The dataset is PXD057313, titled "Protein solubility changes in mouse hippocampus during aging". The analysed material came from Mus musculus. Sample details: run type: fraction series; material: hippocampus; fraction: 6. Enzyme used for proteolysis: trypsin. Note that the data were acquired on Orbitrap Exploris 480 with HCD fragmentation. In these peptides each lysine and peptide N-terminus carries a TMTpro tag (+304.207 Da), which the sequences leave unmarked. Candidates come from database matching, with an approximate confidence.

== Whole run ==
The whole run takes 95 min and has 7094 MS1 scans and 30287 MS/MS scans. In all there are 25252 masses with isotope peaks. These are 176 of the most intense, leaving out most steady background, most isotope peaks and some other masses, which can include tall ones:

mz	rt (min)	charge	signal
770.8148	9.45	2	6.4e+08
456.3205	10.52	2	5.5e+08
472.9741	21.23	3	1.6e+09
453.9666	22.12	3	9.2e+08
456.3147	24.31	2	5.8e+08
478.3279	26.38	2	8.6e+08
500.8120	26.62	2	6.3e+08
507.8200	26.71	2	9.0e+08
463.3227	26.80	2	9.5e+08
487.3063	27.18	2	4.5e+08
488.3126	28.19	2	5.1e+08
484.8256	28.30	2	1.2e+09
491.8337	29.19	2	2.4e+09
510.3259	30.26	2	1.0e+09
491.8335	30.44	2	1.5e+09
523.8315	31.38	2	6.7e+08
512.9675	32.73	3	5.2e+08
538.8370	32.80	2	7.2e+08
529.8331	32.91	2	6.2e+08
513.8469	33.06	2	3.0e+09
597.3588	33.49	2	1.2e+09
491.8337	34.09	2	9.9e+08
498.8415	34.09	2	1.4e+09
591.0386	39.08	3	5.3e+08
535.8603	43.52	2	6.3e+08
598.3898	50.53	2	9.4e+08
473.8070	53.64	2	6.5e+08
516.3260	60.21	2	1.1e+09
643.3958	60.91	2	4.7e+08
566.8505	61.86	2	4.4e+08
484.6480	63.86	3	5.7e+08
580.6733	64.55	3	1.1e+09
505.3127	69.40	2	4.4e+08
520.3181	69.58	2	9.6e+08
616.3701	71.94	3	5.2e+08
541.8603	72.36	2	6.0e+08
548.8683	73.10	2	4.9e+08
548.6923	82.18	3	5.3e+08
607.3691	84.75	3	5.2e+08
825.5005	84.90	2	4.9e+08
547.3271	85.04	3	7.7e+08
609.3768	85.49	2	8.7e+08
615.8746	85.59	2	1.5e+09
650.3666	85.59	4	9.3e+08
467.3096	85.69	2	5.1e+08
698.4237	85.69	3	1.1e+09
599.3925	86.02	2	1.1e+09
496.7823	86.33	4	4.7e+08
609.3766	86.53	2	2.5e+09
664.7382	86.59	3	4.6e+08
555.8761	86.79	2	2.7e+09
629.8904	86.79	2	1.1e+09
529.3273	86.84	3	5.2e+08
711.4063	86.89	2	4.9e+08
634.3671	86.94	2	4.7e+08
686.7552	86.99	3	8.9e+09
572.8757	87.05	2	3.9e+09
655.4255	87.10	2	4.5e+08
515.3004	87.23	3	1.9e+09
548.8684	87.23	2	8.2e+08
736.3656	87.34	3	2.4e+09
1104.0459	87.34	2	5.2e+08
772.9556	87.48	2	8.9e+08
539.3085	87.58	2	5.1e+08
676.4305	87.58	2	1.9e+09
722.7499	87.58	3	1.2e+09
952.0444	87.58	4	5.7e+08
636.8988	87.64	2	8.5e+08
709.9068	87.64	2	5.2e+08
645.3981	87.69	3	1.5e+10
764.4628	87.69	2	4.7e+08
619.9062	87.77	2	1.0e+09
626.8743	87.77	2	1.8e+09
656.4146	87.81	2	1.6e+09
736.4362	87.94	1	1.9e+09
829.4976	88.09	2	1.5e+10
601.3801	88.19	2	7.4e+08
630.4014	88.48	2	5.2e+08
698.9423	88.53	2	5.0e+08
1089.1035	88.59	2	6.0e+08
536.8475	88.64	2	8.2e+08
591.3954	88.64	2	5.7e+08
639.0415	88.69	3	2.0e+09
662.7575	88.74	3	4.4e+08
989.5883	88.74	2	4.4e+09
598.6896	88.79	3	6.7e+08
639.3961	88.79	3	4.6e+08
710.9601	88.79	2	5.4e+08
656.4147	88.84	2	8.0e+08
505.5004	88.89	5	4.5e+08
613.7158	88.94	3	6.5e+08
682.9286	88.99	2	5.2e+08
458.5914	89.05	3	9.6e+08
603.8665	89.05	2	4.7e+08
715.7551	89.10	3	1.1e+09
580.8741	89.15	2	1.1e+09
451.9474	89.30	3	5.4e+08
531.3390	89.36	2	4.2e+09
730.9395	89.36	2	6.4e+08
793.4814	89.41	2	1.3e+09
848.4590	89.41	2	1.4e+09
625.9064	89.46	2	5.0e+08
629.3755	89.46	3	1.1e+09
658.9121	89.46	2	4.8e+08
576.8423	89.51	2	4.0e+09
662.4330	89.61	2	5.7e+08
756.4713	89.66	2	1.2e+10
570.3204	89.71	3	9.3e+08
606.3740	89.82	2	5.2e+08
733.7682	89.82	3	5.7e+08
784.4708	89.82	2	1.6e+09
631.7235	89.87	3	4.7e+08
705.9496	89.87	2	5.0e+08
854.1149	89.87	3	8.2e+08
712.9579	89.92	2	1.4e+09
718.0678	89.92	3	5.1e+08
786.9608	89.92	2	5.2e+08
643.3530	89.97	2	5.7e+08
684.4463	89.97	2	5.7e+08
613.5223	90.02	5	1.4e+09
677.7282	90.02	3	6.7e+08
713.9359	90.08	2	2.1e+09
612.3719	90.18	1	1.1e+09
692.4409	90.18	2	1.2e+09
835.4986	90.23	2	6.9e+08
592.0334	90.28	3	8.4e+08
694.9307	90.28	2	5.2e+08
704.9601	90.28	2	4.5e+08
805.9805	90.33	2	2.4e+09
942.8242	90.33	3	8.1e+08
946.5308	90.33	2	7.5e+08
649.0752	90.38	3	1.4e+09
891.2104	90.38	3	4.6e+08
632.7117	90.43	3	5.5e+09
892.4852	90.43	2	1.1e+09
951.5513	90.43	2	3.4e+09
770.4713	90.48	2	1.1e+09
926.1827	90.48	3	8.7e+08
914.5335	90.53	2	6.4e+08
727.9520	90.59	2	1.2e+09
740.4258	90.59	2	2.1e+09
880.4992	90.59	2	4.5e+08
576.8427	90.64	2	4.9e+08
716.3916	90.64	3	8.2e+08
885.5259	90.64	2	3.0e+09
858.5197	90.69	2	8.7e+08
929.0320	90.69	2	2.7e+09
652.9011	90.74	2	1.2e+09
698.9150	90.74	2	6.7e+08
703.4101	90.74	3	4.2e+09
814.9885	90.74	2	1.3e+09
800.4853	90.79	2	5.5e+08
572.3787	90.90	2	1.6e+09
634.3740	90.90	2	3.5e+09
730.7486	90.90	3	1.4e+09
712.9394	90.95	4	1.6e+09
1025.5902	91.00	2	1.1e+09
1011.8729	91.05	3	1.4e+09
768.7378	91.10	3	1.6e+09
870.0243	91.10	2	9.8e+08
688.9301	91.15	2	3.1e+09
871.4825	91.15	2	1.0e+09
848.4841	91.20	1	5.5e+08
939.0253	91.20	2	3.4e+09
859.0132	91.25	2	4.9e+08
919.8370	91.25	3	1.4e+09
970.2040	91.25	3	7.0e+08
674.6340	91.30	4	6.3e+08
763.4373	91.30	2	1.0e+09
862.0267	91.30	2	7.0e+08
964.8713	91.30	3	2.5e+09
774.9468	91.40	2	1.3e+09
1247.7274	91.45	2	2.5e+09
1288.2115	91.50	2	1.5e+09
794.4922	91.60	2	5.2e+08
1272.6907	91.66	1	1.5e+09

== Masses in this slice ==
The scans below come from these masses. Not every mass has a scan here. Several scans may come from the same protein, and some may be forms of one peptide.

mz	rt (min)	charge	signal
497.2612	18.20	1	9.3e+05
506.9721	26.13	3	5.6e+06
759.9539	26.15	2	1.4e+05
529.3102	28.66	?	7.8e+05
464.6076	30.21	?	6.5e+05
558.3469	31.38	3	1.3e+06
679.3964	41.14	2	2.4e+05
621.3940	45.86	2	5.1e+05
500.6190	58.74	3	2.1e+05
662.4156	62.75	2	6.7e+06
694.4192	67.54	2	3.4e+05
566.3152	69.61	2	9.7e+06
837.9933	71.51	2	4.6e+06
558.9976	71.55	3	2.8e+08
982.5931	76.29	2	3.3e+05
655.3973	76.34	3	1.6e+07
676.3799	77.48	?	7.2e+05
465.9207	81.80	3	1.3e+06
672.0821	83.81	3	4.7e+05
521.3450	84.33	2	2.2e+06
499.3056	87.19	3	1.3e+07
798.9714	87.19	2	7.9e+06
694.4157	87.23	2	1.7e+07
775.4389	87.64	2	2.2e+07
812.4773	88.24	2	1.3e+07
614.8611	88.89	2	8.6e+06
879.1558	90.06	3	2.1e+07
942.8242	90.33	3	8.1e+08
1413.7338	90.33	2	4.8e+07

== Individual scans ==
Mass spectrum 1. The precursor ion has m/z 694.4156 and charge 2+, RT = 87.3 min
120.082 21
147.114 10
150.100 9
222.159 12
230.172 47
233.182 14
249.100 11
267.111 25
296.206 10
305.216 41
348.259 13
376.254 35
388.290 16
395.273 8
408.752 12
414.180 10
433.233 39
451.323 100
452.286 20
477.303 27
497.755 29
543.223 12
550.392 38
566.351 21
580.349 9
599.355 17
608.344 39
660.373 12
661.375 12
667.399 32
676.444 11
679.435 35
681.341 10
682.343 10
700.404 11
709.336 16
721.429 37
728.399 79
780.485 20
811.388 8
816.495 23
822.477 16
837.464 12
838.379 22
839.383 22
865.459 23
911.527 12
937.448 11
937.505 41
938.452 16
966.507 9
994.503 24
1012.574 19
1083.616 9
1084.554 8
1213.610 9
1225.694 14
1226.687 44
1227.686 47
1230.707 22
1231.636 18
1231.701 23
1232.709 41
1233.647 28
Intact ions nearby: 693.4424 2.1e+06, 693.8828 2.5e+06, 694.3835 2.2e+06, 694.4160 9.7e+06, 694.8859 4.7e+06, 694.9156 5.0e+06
Assigned peaks:
tag ion: 305.216
a1: 348.259
b1: 376.254
y1: 451.323
b2: 477.303
y2: 566.351
a3: 580.349
b3: 608.344
y3: 667.399
b4: 721.429
y4: 780.485
b5: 822.477
y5: 911.527
b6: 937.505
y6: 1012.574
Likeliest peptide: ATMLTDK, 0.99
From: Ral GTPase-activating protein subunit alpha-1 (Ralgapa1, Q6GYP7)

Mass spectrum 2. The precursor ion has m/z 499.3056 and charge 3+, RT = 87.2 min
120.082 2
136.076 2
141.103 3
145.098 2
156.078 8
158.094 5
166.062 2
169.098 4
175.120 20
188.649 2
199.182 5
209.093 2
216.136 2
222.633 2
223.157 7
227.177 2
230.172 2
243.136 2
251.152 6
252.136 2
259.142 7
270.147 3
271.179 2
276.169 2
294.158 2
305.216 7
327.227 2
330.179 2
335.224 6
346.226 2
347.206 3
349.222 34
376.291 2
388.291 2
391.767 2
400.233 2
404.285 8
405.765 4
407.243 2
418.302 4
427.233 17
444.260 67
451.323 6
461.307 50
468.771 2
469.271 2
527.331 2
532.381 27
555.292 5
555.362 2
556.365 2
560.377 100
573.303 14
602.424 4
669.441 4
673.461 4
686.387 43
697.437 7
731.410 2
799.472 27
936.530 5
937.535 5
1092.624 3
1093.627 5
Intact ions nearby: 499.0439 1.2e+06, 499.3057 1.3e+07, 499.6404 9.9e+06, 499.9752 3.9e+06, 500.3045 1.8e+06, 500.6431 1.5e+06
Assigned peaks:
int(PA-CO): 141.103
y1-NH3: 158.094
int(PA): 169.098
y1: 175.120
int(LL-CO): 199.182
y4^2+: 222.633
int(HL-CO): 223.157
int(LL): 227.177
int(LE): 243.136
int(HL): 251.152
int(PAT-H2O): 252.136
y2-NH3: 259.142
int(PAT): 270.147
y2: 276.169
int(GVH): 294.158
tag ion: 305.216
y3-NH3: 330.179
y3: 347.206
b4^2+: 349.222
a1: 376.291
b1: 404.285
b5^2+: 405.765
int(GVHL): 407.243
y4-NH3: 427.233
y4: 444.260
b2: 461.307
y8^2+: 468.771
y8^2+ 13C: 469.271
a3: 532.381
y5-H2O: 555.292
b3: 560.377
y5: 573.303
a4: 669.441
y6: 686.387
b4: 697.437
y7: 799.472
y8: 936.530
y8 13C: 937.535
y10: 1092.624
Likeliest peptide: VGVHLLEPATR, 0.99
From: Proline-rich protein 12 (Prr12, E9PYL2)

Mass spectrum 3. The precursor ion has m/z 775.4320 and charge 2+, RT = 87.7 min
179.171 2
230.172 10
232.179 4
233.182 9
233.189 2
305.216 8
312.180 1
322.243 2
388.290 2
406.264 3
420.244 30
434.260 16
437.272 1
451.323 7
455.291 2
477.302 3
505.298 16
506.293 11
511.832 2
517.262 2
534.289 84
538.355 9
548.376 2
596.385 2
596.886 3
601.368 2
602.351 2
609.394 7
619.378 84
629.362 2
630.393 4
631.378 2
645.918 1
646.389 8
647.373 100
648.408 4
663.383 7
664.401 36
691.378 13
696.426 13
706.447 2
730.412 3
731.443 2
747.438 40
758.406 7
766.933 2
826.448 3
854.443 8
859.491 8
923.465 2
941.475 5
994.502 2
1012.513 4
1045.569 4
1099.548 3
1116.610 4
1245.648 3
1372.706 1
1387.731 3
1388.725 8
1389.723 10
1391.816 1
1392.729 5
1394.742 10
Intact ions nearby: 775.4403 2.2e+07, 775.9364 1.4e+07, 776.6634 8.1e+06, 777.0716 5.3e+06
Assigned peaks:
tag ion: 305.216
a1: 406.264
b1: 434.260
y1: 451.323
a2: 477.302
b2: 505.298
y2: 538.355
y3: 609.394
a3: 663.383
b3: 691.378
y4: 696.426
a4: 826.448
b4: 854.443
y5: 859.491
b5-H2O: 923.465
b5: 941.475
b6-H2O: 994.502
b6: 1012.513
y6: 1045.569
b7: 1099.548
y7: 1116.610
Likeliest peptide: EAWYSASK, 0.99
From: WD repeat and FYVE domain-containing protein 3 (Wdfy3, Q6VNB8)

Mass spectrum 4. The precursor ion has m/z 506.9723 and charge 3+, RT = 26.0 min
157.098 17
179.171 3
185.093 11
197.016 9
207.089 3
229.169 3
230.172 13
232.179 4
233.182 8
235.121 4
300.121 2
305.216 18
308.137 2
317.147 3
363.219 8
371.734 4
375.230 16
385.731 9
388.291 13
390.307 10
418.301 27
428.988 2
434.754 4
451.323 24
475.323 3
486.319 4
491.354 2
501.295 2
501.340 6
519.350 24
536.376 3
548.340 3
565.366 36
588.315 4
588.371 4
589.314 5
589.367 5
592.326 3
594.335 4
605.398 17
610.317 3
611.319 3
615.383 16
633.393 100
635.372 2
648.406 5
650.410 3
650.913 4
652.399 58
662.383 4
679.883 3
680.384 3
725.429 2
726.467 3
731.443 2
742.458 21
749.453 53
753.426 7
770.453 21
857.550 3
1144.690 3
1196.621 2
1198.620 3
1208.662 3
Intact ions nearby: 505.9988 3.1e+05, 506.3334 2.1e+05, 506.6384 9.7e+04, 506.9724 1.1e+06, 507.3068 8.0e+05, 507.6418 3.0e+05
Assigned peaks:
int(PS-CO): 157.098
int(PS): 185.093
int(HP): 235.121
tag ion: 305.216
y4^2+: 375.230
b4^2+: 385.731
a1: 390.307
b1: 418.301
y5-H2O^2+: 434.754
y1: 451.323
a2: 491.354
prec-NH3^3+: 501.295
b2-H2O: 501.340
b2: 519.350
y2-NH3: 548.340
y2: 565.366
a3: 605.398
b3-H2O: 615.383
b3: 633.393
y3-NH3: 635.372
y3: 652.399
y4-H2O: 731.443
a4: 742.458
y4: 749.453
b4-NH3: 753.426
b4: 770.453
Likeliest peptide: ITNHPSNK, 0.99
From: Methyl-CpG-binding domain protein 3 (Mbd3, Q9Z2D8)

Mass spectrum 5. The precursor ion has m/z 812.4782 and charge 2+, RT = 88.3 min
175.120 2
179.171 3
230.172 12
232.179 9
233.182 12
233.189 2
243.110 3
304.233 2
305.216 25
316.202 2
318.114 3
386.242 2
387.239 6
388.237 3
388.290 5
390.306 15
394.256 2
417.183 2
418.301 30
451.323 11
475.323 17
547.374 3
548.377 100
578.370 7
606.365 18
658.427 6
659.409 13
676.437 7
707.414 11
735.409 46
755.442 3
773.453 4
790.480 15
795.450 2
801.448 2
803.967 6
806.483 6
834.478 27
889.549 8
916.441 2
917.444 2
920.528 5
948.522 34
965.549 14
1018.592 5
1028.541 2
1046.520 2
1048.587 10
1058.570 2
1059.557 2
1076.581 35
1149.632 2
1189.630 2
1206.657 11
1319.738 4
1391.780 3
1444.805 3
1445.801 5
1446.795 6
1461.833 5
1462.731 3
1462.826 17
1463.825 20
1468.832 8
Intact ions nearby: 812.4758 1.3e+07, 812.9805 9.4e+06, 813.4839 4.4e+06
Assigned peaks:
int(NQ): 243.110
tag ion: 305.216
int(GME): 318.114
a1: 390.306
int(GMEV): 417.183
b1: 418.301
y1: 451.323
b2: 475.323
y2: 548.377
a3: 578.370
b3: 606.365
y3-H2O: 658.427
y3-NH3: 659.409
y3: 676.437
a4: 707.414
b4: 735.409
y4-NH3: 773.453
y4: 790.480
prec-NH3^2+: 803.967
a5: 806.483
b5: 834.478
y5: 889.549
a6: 920.528
b6: 948.522
y6: 1018.592
a7: 1048.587
b7-H2O: 1058.570
b7-NH3: 1059.557
b7: 1076.581
y7: 1149.632
y8-NH3: 1189.630
y8: 1206.657
Likeliest peptide: LGMEVNQPK, 0.99
From: Regulator of nonsense transcripts 2 (Upf2, A2AT37)

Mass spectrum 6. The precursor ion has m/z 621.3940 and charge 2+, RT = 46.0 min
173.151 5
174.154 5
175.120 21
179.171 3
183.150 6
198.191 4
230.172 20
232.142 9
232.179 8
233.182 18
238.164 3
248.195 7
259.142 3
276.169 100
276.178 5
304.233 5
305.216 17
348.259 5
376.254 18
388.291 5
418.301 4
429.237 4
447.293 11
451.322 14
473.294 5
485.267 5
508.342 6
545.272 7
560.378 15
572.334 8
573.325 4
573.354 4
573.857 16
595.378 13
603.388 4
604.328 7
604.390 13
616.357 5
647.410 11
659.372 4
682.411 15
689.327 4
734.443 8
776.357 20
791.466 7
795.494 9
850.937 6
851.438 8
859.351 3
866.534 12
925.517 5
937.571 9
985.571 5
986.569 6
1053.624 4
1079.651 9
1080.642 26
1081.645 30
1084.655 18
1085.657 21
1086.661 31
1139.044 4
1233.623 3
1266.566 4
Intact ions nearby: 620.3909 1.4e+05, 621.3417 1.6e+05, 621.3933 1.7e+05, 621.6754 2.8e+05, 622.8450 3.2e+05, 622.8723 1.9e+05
Assigned peaks:
tag ion: 305.216
a1: 348.259
b1: 376.254
b2: 447.293
y1: 451.322
y2: 508.342
b3: 560.378
y3: 595.378
b4: 647.410
y4: 682.411
b5: 734.443
b6: 791.466
y5: 795.494
y6: 866.534
Likeliest peptide: AAISSGK, 0.99
From: Chromodomain helicase DNA binding protein 3 (Chd3, B1AR17)

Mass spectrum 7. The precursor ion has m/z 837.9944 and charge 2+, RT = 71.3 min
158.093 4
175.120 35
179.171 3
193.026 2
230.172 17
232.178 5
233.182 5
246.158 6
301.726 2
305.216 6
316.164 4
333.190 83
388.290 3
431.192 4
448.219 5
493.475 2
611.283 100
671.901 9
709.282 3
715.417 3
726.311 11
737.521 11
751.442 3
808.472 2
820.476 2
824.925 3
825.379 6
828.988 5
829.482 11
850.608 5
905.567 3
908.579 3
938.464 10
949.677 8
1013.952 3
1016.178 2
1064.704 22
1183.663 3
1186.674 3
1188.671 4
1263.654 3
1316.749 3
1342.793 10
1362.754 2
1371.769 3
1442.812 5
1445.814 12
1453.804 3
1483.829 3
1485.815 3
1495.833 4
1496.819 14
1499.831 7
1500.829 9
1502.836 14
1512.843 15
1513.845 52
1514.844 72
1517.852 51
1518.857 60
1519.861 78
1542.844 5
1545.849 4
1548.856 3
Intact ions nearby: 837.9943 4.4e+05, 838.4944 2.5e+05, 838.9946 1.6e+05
Assigned peaks:
y1-NH3: 158.093
y1: 175.120
y2: 246.158
tag ion: 305.216
y3-NH3: 316.164
y3: 333.190
y4-NH3: 431.192
y4: 448.219
y5: 611.283
b6^2+: 671.901
y6-NH3: 709.282
b7^2+: 715.417
y6: 726.311
b1: 737.521
y7: 825.379
prec-H2O^2+: 828.988
prec-NH3^2+: 829.482
b2: 850.608
y8: 938.464
b3: 949.677
b4: 1064.704
b6: 1342.793
b8-NH3: 1483.829
Likeliest peptide: KLVDYDSAR, 0.99
From: Myc box-dependent-interacting protein 1 (Bin1, O08539) (or a close relative)

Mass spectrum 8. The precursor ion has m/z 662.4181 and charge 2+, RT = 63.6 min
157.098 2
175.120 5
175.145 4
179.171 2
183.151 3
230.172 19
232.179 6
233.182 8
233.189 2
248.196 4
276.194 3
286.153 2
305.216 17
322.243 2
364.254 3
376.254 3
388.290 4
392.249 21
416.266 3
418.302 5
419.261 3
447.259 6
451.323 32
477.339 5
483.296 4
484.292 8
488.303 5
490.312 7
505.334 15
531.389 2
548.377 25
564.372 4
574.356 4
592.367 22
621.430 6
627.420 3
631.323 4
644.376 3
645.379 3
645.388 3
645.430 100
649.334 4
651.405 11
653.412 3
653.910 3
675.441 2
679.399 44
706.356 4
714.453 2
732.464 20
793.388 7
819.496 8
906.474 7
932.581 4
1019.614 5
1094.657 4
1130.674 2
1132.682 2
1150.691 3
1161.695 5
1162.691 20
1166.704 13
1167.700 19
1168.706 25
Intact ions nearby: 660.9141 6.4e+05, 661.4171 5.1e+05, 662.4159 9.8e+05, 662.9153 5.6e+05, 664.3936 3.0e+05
Assigned peaks:
tag ion: 305.216
a1: 364.254
b1: 392.249
y1: 451.323
a2: 477.339
b2: 505.334
y2: 548.377
a3: 564.372
b3-H2O: 574.356
b3: 592.367
y3-H2O: 627.420
y3: 645.430
a4: 651.405
prec-H2O^2+: 653.412
prec-H2O^2+ 13C: 653.910
b4: 679.399
y4-H2O: 714.453
y4: 732.464
y5: 819.496
y6: 932.581
Likeliest peptide: SLSSPPK, 0.99
From: WD repeat and FYVE domain-containing protein 3 (Wdfy3, Q6VNB8) (or a close relative)

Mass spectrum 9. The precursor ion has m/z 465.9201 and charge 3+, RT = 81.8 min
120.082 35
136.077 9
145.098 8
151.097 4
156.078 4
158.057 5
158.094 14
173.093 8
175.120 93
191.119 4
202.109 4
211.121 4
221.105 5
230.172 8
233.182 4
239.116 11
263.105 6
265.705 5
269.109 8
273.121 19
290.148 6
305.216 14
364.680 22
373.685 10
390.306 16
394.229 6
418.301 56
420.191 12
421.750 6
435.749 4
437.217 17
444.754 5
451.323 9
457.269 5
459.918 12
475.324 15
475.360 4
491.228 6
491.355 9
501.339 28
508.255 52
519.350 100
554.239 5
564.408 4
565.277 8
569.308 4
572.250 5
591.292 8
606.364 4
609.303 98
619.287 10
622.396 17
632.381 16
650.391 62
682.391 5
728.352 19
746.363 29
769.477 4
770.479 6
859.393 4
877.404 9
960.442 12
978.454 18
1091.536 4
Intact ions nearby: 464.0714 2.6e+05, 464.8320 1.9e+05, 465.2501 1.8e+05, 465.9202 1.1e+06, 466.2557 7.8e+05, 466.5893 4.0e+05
Assigned peaks:
F immonium: 120.082
int(TA-CO): 145.098
y1-NH3: 158.094
int(TA): 173.093
y1: 175.120
int(HT-CO): 211.121
int(HT-H2O): 221.105
int(HT): 239.116
int(FD): 263.105
int(MH): 269.109
y2-NH3: 273.121
y2: 290.148
tag ion: 305.216
y6-H2O^2+: 364.680
y6^2+: 373.685
a1: 390.306
b4^2+: 394.229
b1: 418.301
y3-NH3: 420.191
b5-H2O^2+: 435.749
y3: 437.217
b5^2+: 444.754
prec-H2O^3+: 459.918
y4-NH3: 491.228
a2: 491.355
b2-H2O: 501.339
y4: 508.255
b2: 519.350
y5-H2O: 591.292
y5: 609.303
a3: 622.396
b3-H2O: 632.381
b3: 650.391
y6-H2O: 728.352
y6: 746.363
y7-H2O: 859.393
y7: 877.404
y8-H2O: 960.442
y8: 978.454
Likeliest peptide: LTMHTAFDR, 0.99
From: WD repeat and FYVE domain-containing protein 3 (Wdfy3, Q6VNB8)

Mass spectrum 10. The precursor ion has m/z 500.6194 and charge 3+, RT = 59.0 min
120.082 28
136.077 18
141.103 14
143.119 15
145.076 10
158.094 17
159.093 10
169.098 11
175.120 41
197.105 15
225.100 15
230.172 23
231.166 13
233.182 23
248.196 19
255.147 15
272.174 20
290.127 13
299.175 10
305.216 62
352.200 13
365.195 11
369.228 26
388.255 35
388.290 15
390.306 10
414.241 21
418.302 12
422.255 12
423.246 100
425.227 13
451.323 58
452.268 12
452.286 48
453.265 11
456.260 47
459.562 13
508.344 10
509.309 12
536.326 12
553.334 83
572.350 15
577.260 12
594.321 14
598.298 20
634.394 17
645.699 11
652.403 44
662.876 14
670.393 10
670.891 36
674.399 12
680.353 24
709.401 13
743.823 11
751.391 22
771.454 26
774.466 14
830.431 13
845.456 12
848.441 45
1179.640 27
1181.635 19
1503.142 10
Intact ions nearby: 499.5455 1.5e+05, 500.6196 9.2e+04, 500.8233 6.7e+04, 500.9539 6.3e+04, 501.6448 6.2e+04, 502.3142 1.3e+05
Assigned peaks:
F immonium: 120.082
y1-NH3: 158.094
y1: 175.120
y2-NH3: 255.147
y2: 272.174
tag ion: 305.216
y3-NH3: 352.200
y3: 369.228
b1: 452.286
y4: 456.260
b2: 553.334
b3-H2O: 634.394
b3: 652.403
y6: 680.353
y7: 751.391
y8-H2O: 830.431
y8: 848.441
Likeliest peptide: FTVPASHSPPR, 0.99
From: Neuronal tyrosine-phosphorylated phosphoinositide-3-kinase adapter 2 (Nyap2, Q8BM65)

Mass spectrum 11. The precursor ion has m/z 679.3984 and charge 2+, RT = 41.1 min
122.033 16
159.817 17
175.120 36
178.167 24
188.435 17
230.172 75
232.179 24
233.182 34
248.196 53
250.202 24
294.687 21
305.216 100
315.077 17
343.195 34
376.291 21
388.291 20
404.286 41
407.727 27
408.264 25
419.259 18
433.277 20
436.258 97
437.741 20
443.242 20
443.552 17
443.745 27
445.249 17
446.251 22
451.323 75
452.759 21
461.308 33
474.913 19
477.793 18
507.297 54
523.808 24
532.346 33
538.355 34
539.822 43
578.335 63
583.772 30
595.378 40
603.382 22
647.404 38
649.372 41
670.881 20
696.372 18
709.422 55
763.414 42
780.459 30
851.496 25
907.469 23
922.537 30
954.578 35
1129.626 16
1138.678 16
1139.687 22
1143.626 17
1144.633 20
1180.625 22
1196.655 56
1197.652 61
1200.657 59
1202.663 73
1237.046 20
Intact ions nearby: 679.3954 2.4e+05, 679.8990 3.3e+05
Assigned peaks:
tag ion: 305.216
a1: 408.264
b1: 436.258
y1: 451.323
b2: 507.297
y2: 538.355
b3: 578.335
y3: 595.378
b4: 649.372
prec-NH3^2+: 670.881
y4: 709.422
b5: 763.414
y5: 780.459
y6: 851.496
b7: 907.469
y7: 922.537
Likeliest peptide: MAAANGSK, 0.99
From: Poly(rC)-binding protein 4 (Pcbp4, P57724)

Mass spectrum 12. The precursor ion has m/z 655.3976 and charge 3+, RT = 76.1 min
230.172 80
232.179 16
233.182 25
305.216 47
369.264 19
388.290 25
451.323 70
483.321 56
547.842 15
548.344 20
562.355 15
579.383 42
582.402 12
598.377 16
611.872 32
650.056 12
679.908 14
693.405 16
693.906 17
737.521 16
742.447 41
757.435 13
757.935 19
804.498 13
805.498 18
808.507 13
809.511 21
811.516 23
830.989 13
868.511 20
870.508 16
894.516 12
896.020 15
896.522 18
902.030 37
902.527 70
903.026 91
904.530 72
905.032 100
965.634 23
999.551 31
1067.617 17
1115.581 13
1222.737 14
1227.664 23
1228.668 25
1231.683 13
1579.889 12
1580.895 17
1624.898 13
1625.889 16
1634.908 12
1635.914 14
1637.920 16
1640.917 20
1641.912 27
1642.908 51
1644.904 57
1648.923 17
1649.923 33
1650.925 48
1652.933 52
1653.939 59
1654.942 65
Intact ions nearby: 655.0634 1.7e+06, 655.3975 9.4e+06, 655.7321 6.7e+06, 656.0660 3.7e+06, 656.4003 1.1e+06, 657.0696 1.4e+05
Assigned peaks:
tag ion: 305.216
b1^2+: 369.264
y1: 451.323
b3^2+: 483.321
b4^2+: 547.842
b4^2+ 13C: 548.344
y2-NH3: 562.355
y2: 579.383
b5^2+: 611.872
b6^2+: 693.405
b6^2+ 13C: 693.906
b1: 737.521
y3: 742.447
b7^2+: 757.435
b7^2+ 13C: 757.935
y4: 870.508
b3: 965.634
y5: 999.551
b5: 1222.737
y7: 1227.664
y7 13C: 1228.668
Likeliest peptide: KLDEQYQK, 0.99
From: Prefoldin subunit 3 (Vbp1, P61759)

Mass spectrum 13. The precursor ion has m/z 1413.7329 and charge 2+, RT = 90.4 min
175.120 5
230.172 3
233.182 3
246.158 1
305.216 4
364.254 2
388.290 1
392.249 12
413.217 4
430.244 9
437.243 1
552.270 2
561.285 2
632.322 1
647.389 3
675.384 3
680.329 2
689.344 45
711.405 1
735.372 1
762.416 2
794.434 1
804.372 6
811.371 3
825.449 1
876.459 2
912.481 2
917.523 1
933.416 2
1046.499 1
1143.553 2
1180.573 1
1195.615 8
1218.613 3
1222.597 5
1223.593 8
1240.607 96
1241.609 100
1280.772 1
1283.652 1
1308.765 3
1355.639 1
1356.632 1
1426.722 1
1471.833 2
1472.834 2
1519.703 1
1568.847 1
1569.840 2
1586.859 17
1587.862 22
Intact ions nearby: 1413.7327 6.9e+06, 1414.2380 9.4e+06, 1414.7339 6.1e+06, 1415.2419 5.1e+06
Assigned peaks:
y1: 175.120
y2: 246.158
tag ion: 305.216
a1: 364.254
b1: 392.249
y4-NH3: 413.217
y4: 430.244
int(PPLE): 437.243
int(PPLED): 552.270
y5: 561.285
y6: 632.322
a3: 647.389
b3: 675.384
y7: 689.344
int(KYD): 711.405
b4: 762.416
y8: 804.372
int(NKYD): 825.449
b5: 876.459
int(PWSNK): 917.523
y9: 933.416
y10: 1046.499
y11: 1143.553
y12-H2O: 1222.597
y12: 1240.607
y12 13C: 1241.609
a6: 1280.772
b6: 1308.765
y13: 1355.639
y13 13C: 1356.632
b7: 1471.833
b7 13C: 1472.834
b8-H2O: 1568.847
b8-NH3: 1569.840
b8: 1586.859
b8 13C: 1587.862
Likeliest peptide: SPWSNKYDPPLEDGAMPSAR, 0.99
From: Isoform 2 of F-actin-capping protein subunit beta (Capzb, P47757-2) (or a close relative)

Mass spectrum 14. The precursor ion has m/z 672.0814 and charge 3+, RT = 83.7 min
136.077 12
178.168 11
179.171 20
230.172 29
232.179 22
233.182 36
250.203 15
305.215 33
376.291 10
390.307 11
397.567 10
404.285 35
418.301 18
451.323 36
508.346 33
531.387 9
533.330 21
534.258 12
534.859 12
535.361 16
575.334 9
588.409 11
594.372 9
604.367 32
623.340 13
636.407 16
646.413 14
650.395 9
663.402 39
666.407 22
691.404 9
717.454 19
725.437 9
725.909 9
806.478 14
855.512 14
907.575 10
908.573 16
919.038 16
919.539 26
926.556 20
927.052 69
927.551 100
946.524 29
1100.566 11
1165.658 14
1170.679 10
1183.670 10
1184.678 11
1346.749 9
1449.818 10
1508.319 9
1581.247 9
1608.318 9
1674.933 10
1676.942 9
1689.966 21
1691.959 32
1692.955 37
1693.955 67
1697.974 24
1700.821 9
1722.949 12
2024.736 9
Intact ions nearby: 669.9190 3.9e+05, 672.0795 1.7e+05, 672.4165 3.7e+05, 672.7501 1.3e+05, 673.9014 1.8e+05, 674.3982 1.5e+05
Assigned peaks:
tag ion: 305.215
a1: 376.291
b1: 404.285
y1: 451.323
y2: 508.346
b2: 533.330
y4^2+: 534.859
y4^2+ 13C: 535.361
b3: 604.367
y3: 636.407
prec-NH3^3+: 666.407
b4: 717.454
b6: 946.524
Likeliest peptide: VEALNDKQGK, 0.99
From: NK-tumor recognition protein (Nktr, P30415)

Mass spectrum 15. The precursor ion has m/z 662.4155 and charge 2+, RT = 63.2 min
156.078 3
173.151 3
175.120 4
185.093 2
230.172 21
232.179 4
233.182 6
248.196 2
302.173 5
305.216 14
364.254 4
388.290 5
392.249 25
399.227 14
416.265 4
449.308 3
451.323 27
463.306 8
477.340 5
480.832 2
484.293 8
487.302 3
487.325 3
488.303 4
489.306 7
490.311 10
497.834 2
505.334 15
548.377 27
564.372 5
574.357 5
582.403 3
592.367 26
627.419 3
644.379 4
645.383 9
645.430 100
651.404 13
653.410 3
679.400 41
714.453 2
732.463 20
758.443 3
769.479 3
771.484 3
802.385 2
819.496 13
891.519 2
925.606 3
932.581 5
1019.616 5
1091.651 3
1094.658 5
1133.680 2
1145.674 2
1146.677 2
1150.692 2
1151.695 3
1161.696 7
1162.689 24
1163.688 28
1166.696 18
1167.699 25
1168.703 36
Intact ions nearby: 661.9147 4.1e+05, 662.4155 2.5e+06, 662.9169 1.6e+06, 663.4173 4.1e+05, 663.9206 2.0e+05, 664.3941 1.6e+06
The same precursor as scan 8 and at about the same time. The peaks in common include scan 8's b3, b4, y1, y2, y3, y4, y5 and y6.
Assigned peaks:
int(SP): 185.093
tag ion: 305.216
a1: 364.254
b1: 392.249
y1: 451.323
a2: 477.340
b2-H2O: 487.325
b2: 505.334
y2: 548.377
a3: 564.372
b3-H2O: 574.357
b3: 592.367
y3-H2O: 627.419
y3: 645.430
a4: 651.404
prec-H2O^2+: 653.410
b4: 679.400
y4-H2O: 714.453
y4: 732.463
b5-H2O: 758.443
y5: 819.496
y6: 932.581
Likeliest peptide: SLSSPPK, 0.99
From: WD repeat and FYVE domain-containing protein 3 (Wdfy3, Q6VNB8) (or a close relative)

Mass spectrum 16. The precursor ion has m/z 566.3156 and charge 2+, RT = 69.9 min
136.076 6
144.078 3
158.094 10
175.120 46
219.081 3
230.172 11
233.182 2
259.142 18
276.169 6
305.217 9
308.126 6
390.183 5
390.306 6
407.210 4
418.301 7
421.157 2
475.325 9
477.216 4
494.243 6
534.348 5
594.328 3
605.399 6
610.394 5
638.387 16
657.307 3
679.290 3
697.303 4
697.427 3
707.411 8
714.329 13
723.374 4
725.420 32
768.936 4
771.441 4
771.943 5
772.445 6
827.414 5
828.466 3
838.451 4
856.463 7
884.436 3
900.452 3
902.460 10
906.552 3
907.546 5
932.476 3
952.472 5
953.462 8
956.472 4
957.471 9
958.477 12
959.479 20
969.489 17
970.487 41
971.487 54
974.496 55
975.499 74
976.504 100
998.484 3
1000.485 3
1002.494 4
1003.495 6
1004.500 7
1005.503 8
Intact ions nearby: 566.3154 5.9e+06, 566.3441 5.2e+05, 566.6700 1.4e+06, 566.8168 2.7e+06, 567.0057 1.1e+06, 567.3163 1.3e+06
Assigned peaks:
Y immonium: 136.076
y1-NH3: 158.094
y1: 175.120
y2-NH3: 259.142
y2: 276.169
tag ion: 305.217
int(GYS): 308.126
y3-NH3: 390.183
a1: 390.306
y3: 407.210
b1: 418.301
b2: 475.325
y4-NH3: 477.216
y4: 494.243
a3: 610.394
b3: 638.387
y5: 657.307
y6-NH3: 697.303
a4: 697.427
b4-H2O: 707.411
y6: 714.329
b4: 725.420
a5: 828.466
b5-H2O: 838.451
b5: 856.463
Likeliest peptide: LGYSMTR, 0.99
From: Tumor protein p63-regulated gene 1-like protein (Tprg1l, Q9DBS2)

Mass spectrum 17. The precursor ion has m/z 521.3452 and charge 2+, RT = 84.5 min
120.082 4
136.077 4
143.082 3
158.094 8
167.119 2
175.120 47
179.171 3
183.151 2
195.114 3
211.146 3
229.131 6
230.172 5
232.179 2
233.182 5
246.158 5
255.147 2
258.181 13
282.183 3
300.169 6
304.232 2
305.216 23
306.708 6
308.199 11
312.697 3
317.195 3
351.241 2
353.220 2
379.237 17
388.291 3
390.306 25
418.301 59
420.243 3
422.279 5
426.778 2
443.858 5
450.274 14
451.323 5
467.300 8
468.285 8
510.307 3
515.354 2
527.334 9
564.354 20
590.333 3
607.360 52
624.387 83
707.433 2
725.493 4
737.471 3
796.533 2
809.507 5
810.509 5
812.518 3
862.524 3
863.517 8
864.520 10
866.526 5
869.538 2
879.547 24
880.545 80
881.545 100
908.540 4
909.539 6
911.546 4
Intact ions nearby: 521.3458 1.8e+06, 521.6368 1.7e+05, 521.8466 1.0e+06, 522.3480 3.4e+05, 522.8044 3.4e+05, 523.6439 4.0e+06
Assigned peaks:
int(AA): 143.082
y1-NH3: 158.094
int(PP-CO): 167.119
y1: 175.120
int(PI-CO): 183.151
int(PP): 195.114
int(PI): 211.146
y2-NH3: 229.131
y2: 246.158
int(PIA): 282.183
y3-NH3: 300.169
tag ion: 305.216
int(PPI): 308.199
y6^2+: 312.697
y3: 317.195
int(PIAA): 353.220
int(PPIA): 379.237
a1: 390.306
b1: 418.301
int(PPIAA): 450.274
y5-NH3: 510.307
b2: 515.354
y5: 527.334
y6-NH3: 607.360
y6: 624.387
b4: 725.493
b5: 796.533
Likeliest peptide: IPPIAAR, 0.65
From: Chromodomain helicase DNA binding protein 3 (Chd3, B1AR17), if the peptide is right

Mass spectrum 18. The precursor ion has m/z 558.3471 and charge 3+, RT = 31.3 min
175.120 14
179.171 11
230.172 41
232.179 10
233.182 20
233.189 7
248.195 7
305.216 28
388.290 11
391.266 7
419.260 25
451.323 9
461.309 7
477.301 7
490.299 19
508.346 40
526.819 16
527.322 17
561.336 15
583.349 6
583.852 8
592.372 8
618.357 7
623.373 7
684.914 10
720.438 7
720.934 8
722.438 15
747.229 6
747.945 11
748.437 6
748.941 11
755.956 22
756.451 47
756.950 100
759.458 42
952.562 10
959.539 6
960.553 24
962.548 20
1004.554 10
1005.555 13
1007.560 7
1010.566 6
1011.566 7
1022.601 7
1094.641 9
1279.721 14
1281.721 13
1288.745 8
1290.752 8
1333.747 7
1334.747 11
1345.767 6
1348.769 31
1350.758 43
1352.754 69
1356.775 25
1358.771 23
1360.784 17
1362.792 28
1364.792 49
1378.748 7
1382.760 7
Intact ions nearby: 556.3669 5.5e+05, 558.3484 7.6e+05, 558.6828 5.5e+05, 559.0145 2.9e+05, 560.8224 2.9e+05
Assigned peaks:
tag ion: 305.216
a1: 391.266
b1: 419.260
y1: 451.323
b2: 490.299
y2: 508.346
b3: 561.336
b6^2+: 583.349
b6^2+ 13C: 583.852
y6^2+: 592.372
b4: 618.357
y3: 623.373
Likeliest peptide: NAAGKDGK, 0.90
From: Striatin-4 (Strn4, P58404)

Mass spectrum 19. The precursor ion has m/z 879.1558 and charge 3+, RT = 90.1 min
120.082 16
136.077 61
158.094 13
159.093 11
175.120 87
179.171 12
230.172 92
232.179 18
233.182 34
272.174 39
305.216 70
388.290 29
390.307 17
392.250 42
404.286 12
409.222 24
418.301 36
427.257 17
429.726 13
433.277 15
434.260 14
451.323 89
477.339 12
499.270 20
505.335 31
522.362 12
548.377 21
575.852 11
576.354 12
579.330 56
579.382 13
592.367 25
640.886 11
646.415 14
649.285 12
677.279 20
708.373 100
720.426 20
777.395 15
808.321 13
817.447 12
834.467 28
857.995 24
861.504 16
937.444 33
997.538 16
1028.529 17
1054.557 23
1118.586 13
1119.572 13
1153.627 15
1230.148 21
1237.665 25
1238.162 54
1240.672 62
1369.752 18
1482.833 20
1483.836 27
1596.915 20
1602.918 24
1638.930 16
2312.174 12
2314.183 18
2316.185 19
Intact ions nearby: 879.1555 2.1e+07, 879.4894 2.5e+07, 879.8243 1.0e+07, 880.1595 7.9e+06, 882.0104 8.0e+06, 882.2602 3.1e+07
Assigned peaks:
Y immonium: 136.077
y1-NH3: 158.094
y1: 175.120
tag ion: 305.216
b1: 392.250
y3: 409.222
a2: 477.339
b2: 505.335
y5: 579.330
b3: 592.367
y6: 708.373
b4: 720.426
b5-NH3: 817.447
b5: 834.467
y8: 937.444
b6: 997.538
b7: 1054.557
b8: 1153.627
y9: 1369.752
y10: 1482.833
y10 13C: 1483.836
y12: 1638.930
Likeliest peptide: SLSQNYGVLKNDEGIAYR, 0.99
From: Peroxiredoxin-2 (Prdx2, Q61171)

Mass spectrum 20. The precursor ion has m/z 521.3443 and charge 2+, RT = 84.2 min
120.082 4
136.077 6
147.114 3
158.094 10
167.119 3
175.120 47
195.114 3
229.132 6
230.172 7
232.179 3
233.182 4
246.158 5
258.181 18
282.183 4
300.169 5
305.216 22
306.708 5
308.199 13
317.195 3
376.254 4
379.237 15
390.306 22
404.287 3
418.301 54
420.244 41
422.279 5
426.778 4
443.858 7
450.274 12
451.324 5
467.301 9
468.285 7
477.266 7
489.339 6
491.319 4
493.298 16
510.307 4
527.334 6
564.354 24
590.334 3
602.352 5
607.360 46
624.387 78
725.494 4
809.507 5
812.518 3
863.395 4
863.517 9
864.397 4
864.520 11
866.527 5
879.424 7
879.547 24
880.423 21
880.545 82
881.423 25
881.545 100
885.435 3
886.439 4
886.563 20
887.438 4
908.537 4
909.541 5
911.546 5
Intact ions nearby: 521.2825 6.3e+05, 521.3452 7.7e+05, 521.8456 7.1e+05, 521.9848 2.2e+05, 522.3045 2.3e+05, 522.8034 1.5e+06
Assigned peaks:
y1-NH3: 158.094
y1: 175.120
y2-NH3: 229.132
y2: 246.158
int(PIA): 282.183
y3-NH3: 300.169
tag ion: 305.216
int(PPI): 308.199
y3: 317.195
int(PPIA): 379.237
a1: 390.306
b1: 418.301
int(PPIAA): 450.274
y5-NH3: 510.307
y5: 527.334
y6-NH3: 607.360
y6: 624.387
b4: 725.494
Likeliest peptide: IPPIAAR, 0.80
From: Chromodomain helicase DNA binding protein 3 (Chd3, B1AR17), if the peptide is right

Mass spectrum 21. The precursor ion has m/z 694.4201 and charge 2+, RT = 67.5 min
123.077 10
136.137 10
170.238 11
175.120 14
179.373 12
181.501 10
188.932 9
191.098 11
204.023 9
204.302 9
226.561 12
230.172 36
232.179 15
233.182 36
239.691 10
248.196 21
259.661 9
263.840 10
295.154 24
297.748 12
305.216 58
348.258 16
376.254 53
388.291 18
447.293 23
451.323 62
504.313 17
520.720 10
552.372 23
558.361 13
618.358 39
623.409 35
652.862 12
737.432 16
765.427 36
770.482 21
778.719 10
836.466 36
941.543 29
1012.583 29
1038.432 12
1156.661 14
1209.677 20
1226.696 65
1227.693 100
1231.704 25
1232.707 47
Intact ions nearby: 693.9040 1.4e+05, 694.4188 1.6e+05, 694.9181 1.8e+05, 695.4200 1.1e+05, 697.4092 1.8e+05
Assigned peaks:
tag ion: 305.216
a1: 348.258
b1: 376.254
b2: 447.293
y1: 451.323
b3: 504.313
y2: 552.372
b4: 618.358
y3: 623.409
a5: 737.432
b5: 765.427
y4: 770.482
b6: 836.466
y6: 941.543
y7: 1012.583
Likeliest peptide: AAGNFATK, 0.99
From: Afadin (Afdn, Q9QZQ1)

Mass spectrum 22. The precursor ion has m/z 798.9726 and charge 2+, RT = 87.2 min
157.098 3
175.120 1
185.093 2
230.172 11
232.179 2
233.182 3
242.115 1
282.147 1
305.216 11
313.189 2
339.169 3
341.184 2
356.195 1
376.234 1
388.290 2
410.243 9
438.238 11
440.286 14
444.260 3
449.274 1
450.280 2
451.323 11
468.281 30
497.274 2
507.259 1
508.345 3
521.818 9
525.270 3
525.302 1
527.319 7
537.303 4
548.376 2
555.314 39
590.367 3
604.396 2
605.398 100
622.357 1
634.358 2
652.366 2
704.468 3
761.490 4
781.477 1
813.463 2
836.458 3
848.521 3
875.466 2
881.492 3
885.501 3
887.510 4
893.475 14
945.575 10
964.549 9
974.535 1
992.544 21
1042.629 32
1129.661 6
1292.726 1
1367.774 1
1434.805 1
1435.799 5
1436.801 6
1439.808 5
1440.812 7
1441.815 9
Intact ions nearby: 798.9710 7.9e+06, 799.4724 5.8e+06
Assigned peaks:
int(GV): 157.098
int(SP): 185.093
int(PSG): 242.115
int(SPP): 282.147
tag ion: 305.216
int(PPSG): 339.169
int(PSGV): 341.184
int(PPSGV): 438.238
a1: 440.286
y1: 451.323
b1: 468.281
y2: 508.345
y8^2+: 521.818
a2: 527.319
b2-H2O: 537.303
b2: 555.314
y3: 605.398
b3-H2O: 634.358
b3: 652.366
y4: 704.468
y5: 761.490
b5: 836.458
y6: 848.521
b6-H2O: 875.466
b6: 893.475
y7: 945.575
a7: 964.549
b7-H2O: 974.535
b7: 992.544
y8: 1042.629
y9: 1129.661
Likeliest peptide: YSPPSGVPGK, 0.99
From: Tetratricopeptide repeat protein 39B (Ttc39b, Q8BYY4)

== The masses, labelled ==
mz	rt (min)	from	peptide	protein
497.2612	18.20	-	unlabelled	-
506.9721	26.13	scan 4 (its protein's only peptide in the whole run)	ITNHPSNK	Mbd3 (rests on one peptide)
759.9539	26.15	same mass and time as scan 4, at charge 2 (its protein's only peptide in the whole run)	ITNHPSNK	Mbd3 (rests on one peptide)
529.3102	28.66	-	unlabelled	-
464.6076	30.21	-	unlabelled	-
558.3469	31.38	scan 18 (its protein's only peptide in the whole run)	NAAGKDGK	Strn4 (rests on one peptide)
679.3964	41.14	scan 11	MAAANGSK	Pcbp4
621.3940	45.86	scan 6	AAISSGK	Chd3
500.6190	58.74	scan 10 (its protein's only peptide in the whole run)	FTVPASHSPPR	Nyap2 (rests on one peptide)
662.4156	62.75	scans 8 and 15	SLSSPPK	Wdfy3 (or a close relative)
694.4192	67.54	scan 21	AAGNFATK	Afdn
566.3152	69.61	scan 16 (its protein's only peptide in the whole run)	LGYSMTR	Tprg1l (rests on one peptide)
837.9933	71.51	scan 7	KLVDYDSAR	Bin1 (or a close relative)
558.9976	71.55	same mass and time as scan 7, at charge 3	KLVDYDSAR	Bin1 (or a close relative)
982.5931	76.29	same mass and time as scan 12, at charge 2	KLDEQYQK	Vbp1
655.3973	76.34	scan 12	KLDEQYQK	Vbp1
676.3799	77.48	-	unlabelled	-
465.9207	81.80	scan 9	LTMHTAFDR	Wdfy3
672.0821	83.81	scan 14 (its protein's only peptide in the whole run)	VEALNDKQGK	Nktr (rests on one peptide)
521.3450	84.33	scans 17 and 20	IPPIAAR (uncertain)	Chd3, if the peptide is right
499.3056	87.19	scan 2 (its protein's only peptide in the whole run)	VGVHLLEPATR	Prr12 (rests on one peptide)
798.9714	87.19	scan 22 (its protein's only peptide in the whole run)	YSPPSGVPGK	Ttc39b (rests on one peptide)
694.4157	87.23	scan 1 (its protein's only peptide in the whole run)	ATMLTDK	Ralgapa1 (rests on one peptide)
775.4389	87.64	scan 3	EAWYSASK	Wdfy3
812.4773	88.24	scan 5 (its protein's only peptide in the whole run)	LGMEVNQPK	Upf2 (rests on one peptide)
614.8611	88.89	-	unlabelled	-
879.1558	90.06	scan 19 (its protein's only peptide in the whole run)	SLSQNYGVLKNDEGIAYR	Prdx2 (rests on one peptide)
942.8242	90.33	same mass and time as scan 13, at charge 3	SPWSNKYDPPLEDGAMPSAR	Capzb (or a close relative)
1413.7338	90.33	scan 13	SPWSNKYDPPLEDGAMPSAR	Capzb (or a close relative)

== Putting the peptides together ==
- Scans 3, 8, 9 and 15: 3 peptides of WD repeat and FYVE domain-containing protein 3 (Wdfy3, Q6VNB8). These scans cover residues 664-670, 2812-2819 and 3378-3386 of its 3508 residues. 1 of the peptides could also come from a close relative.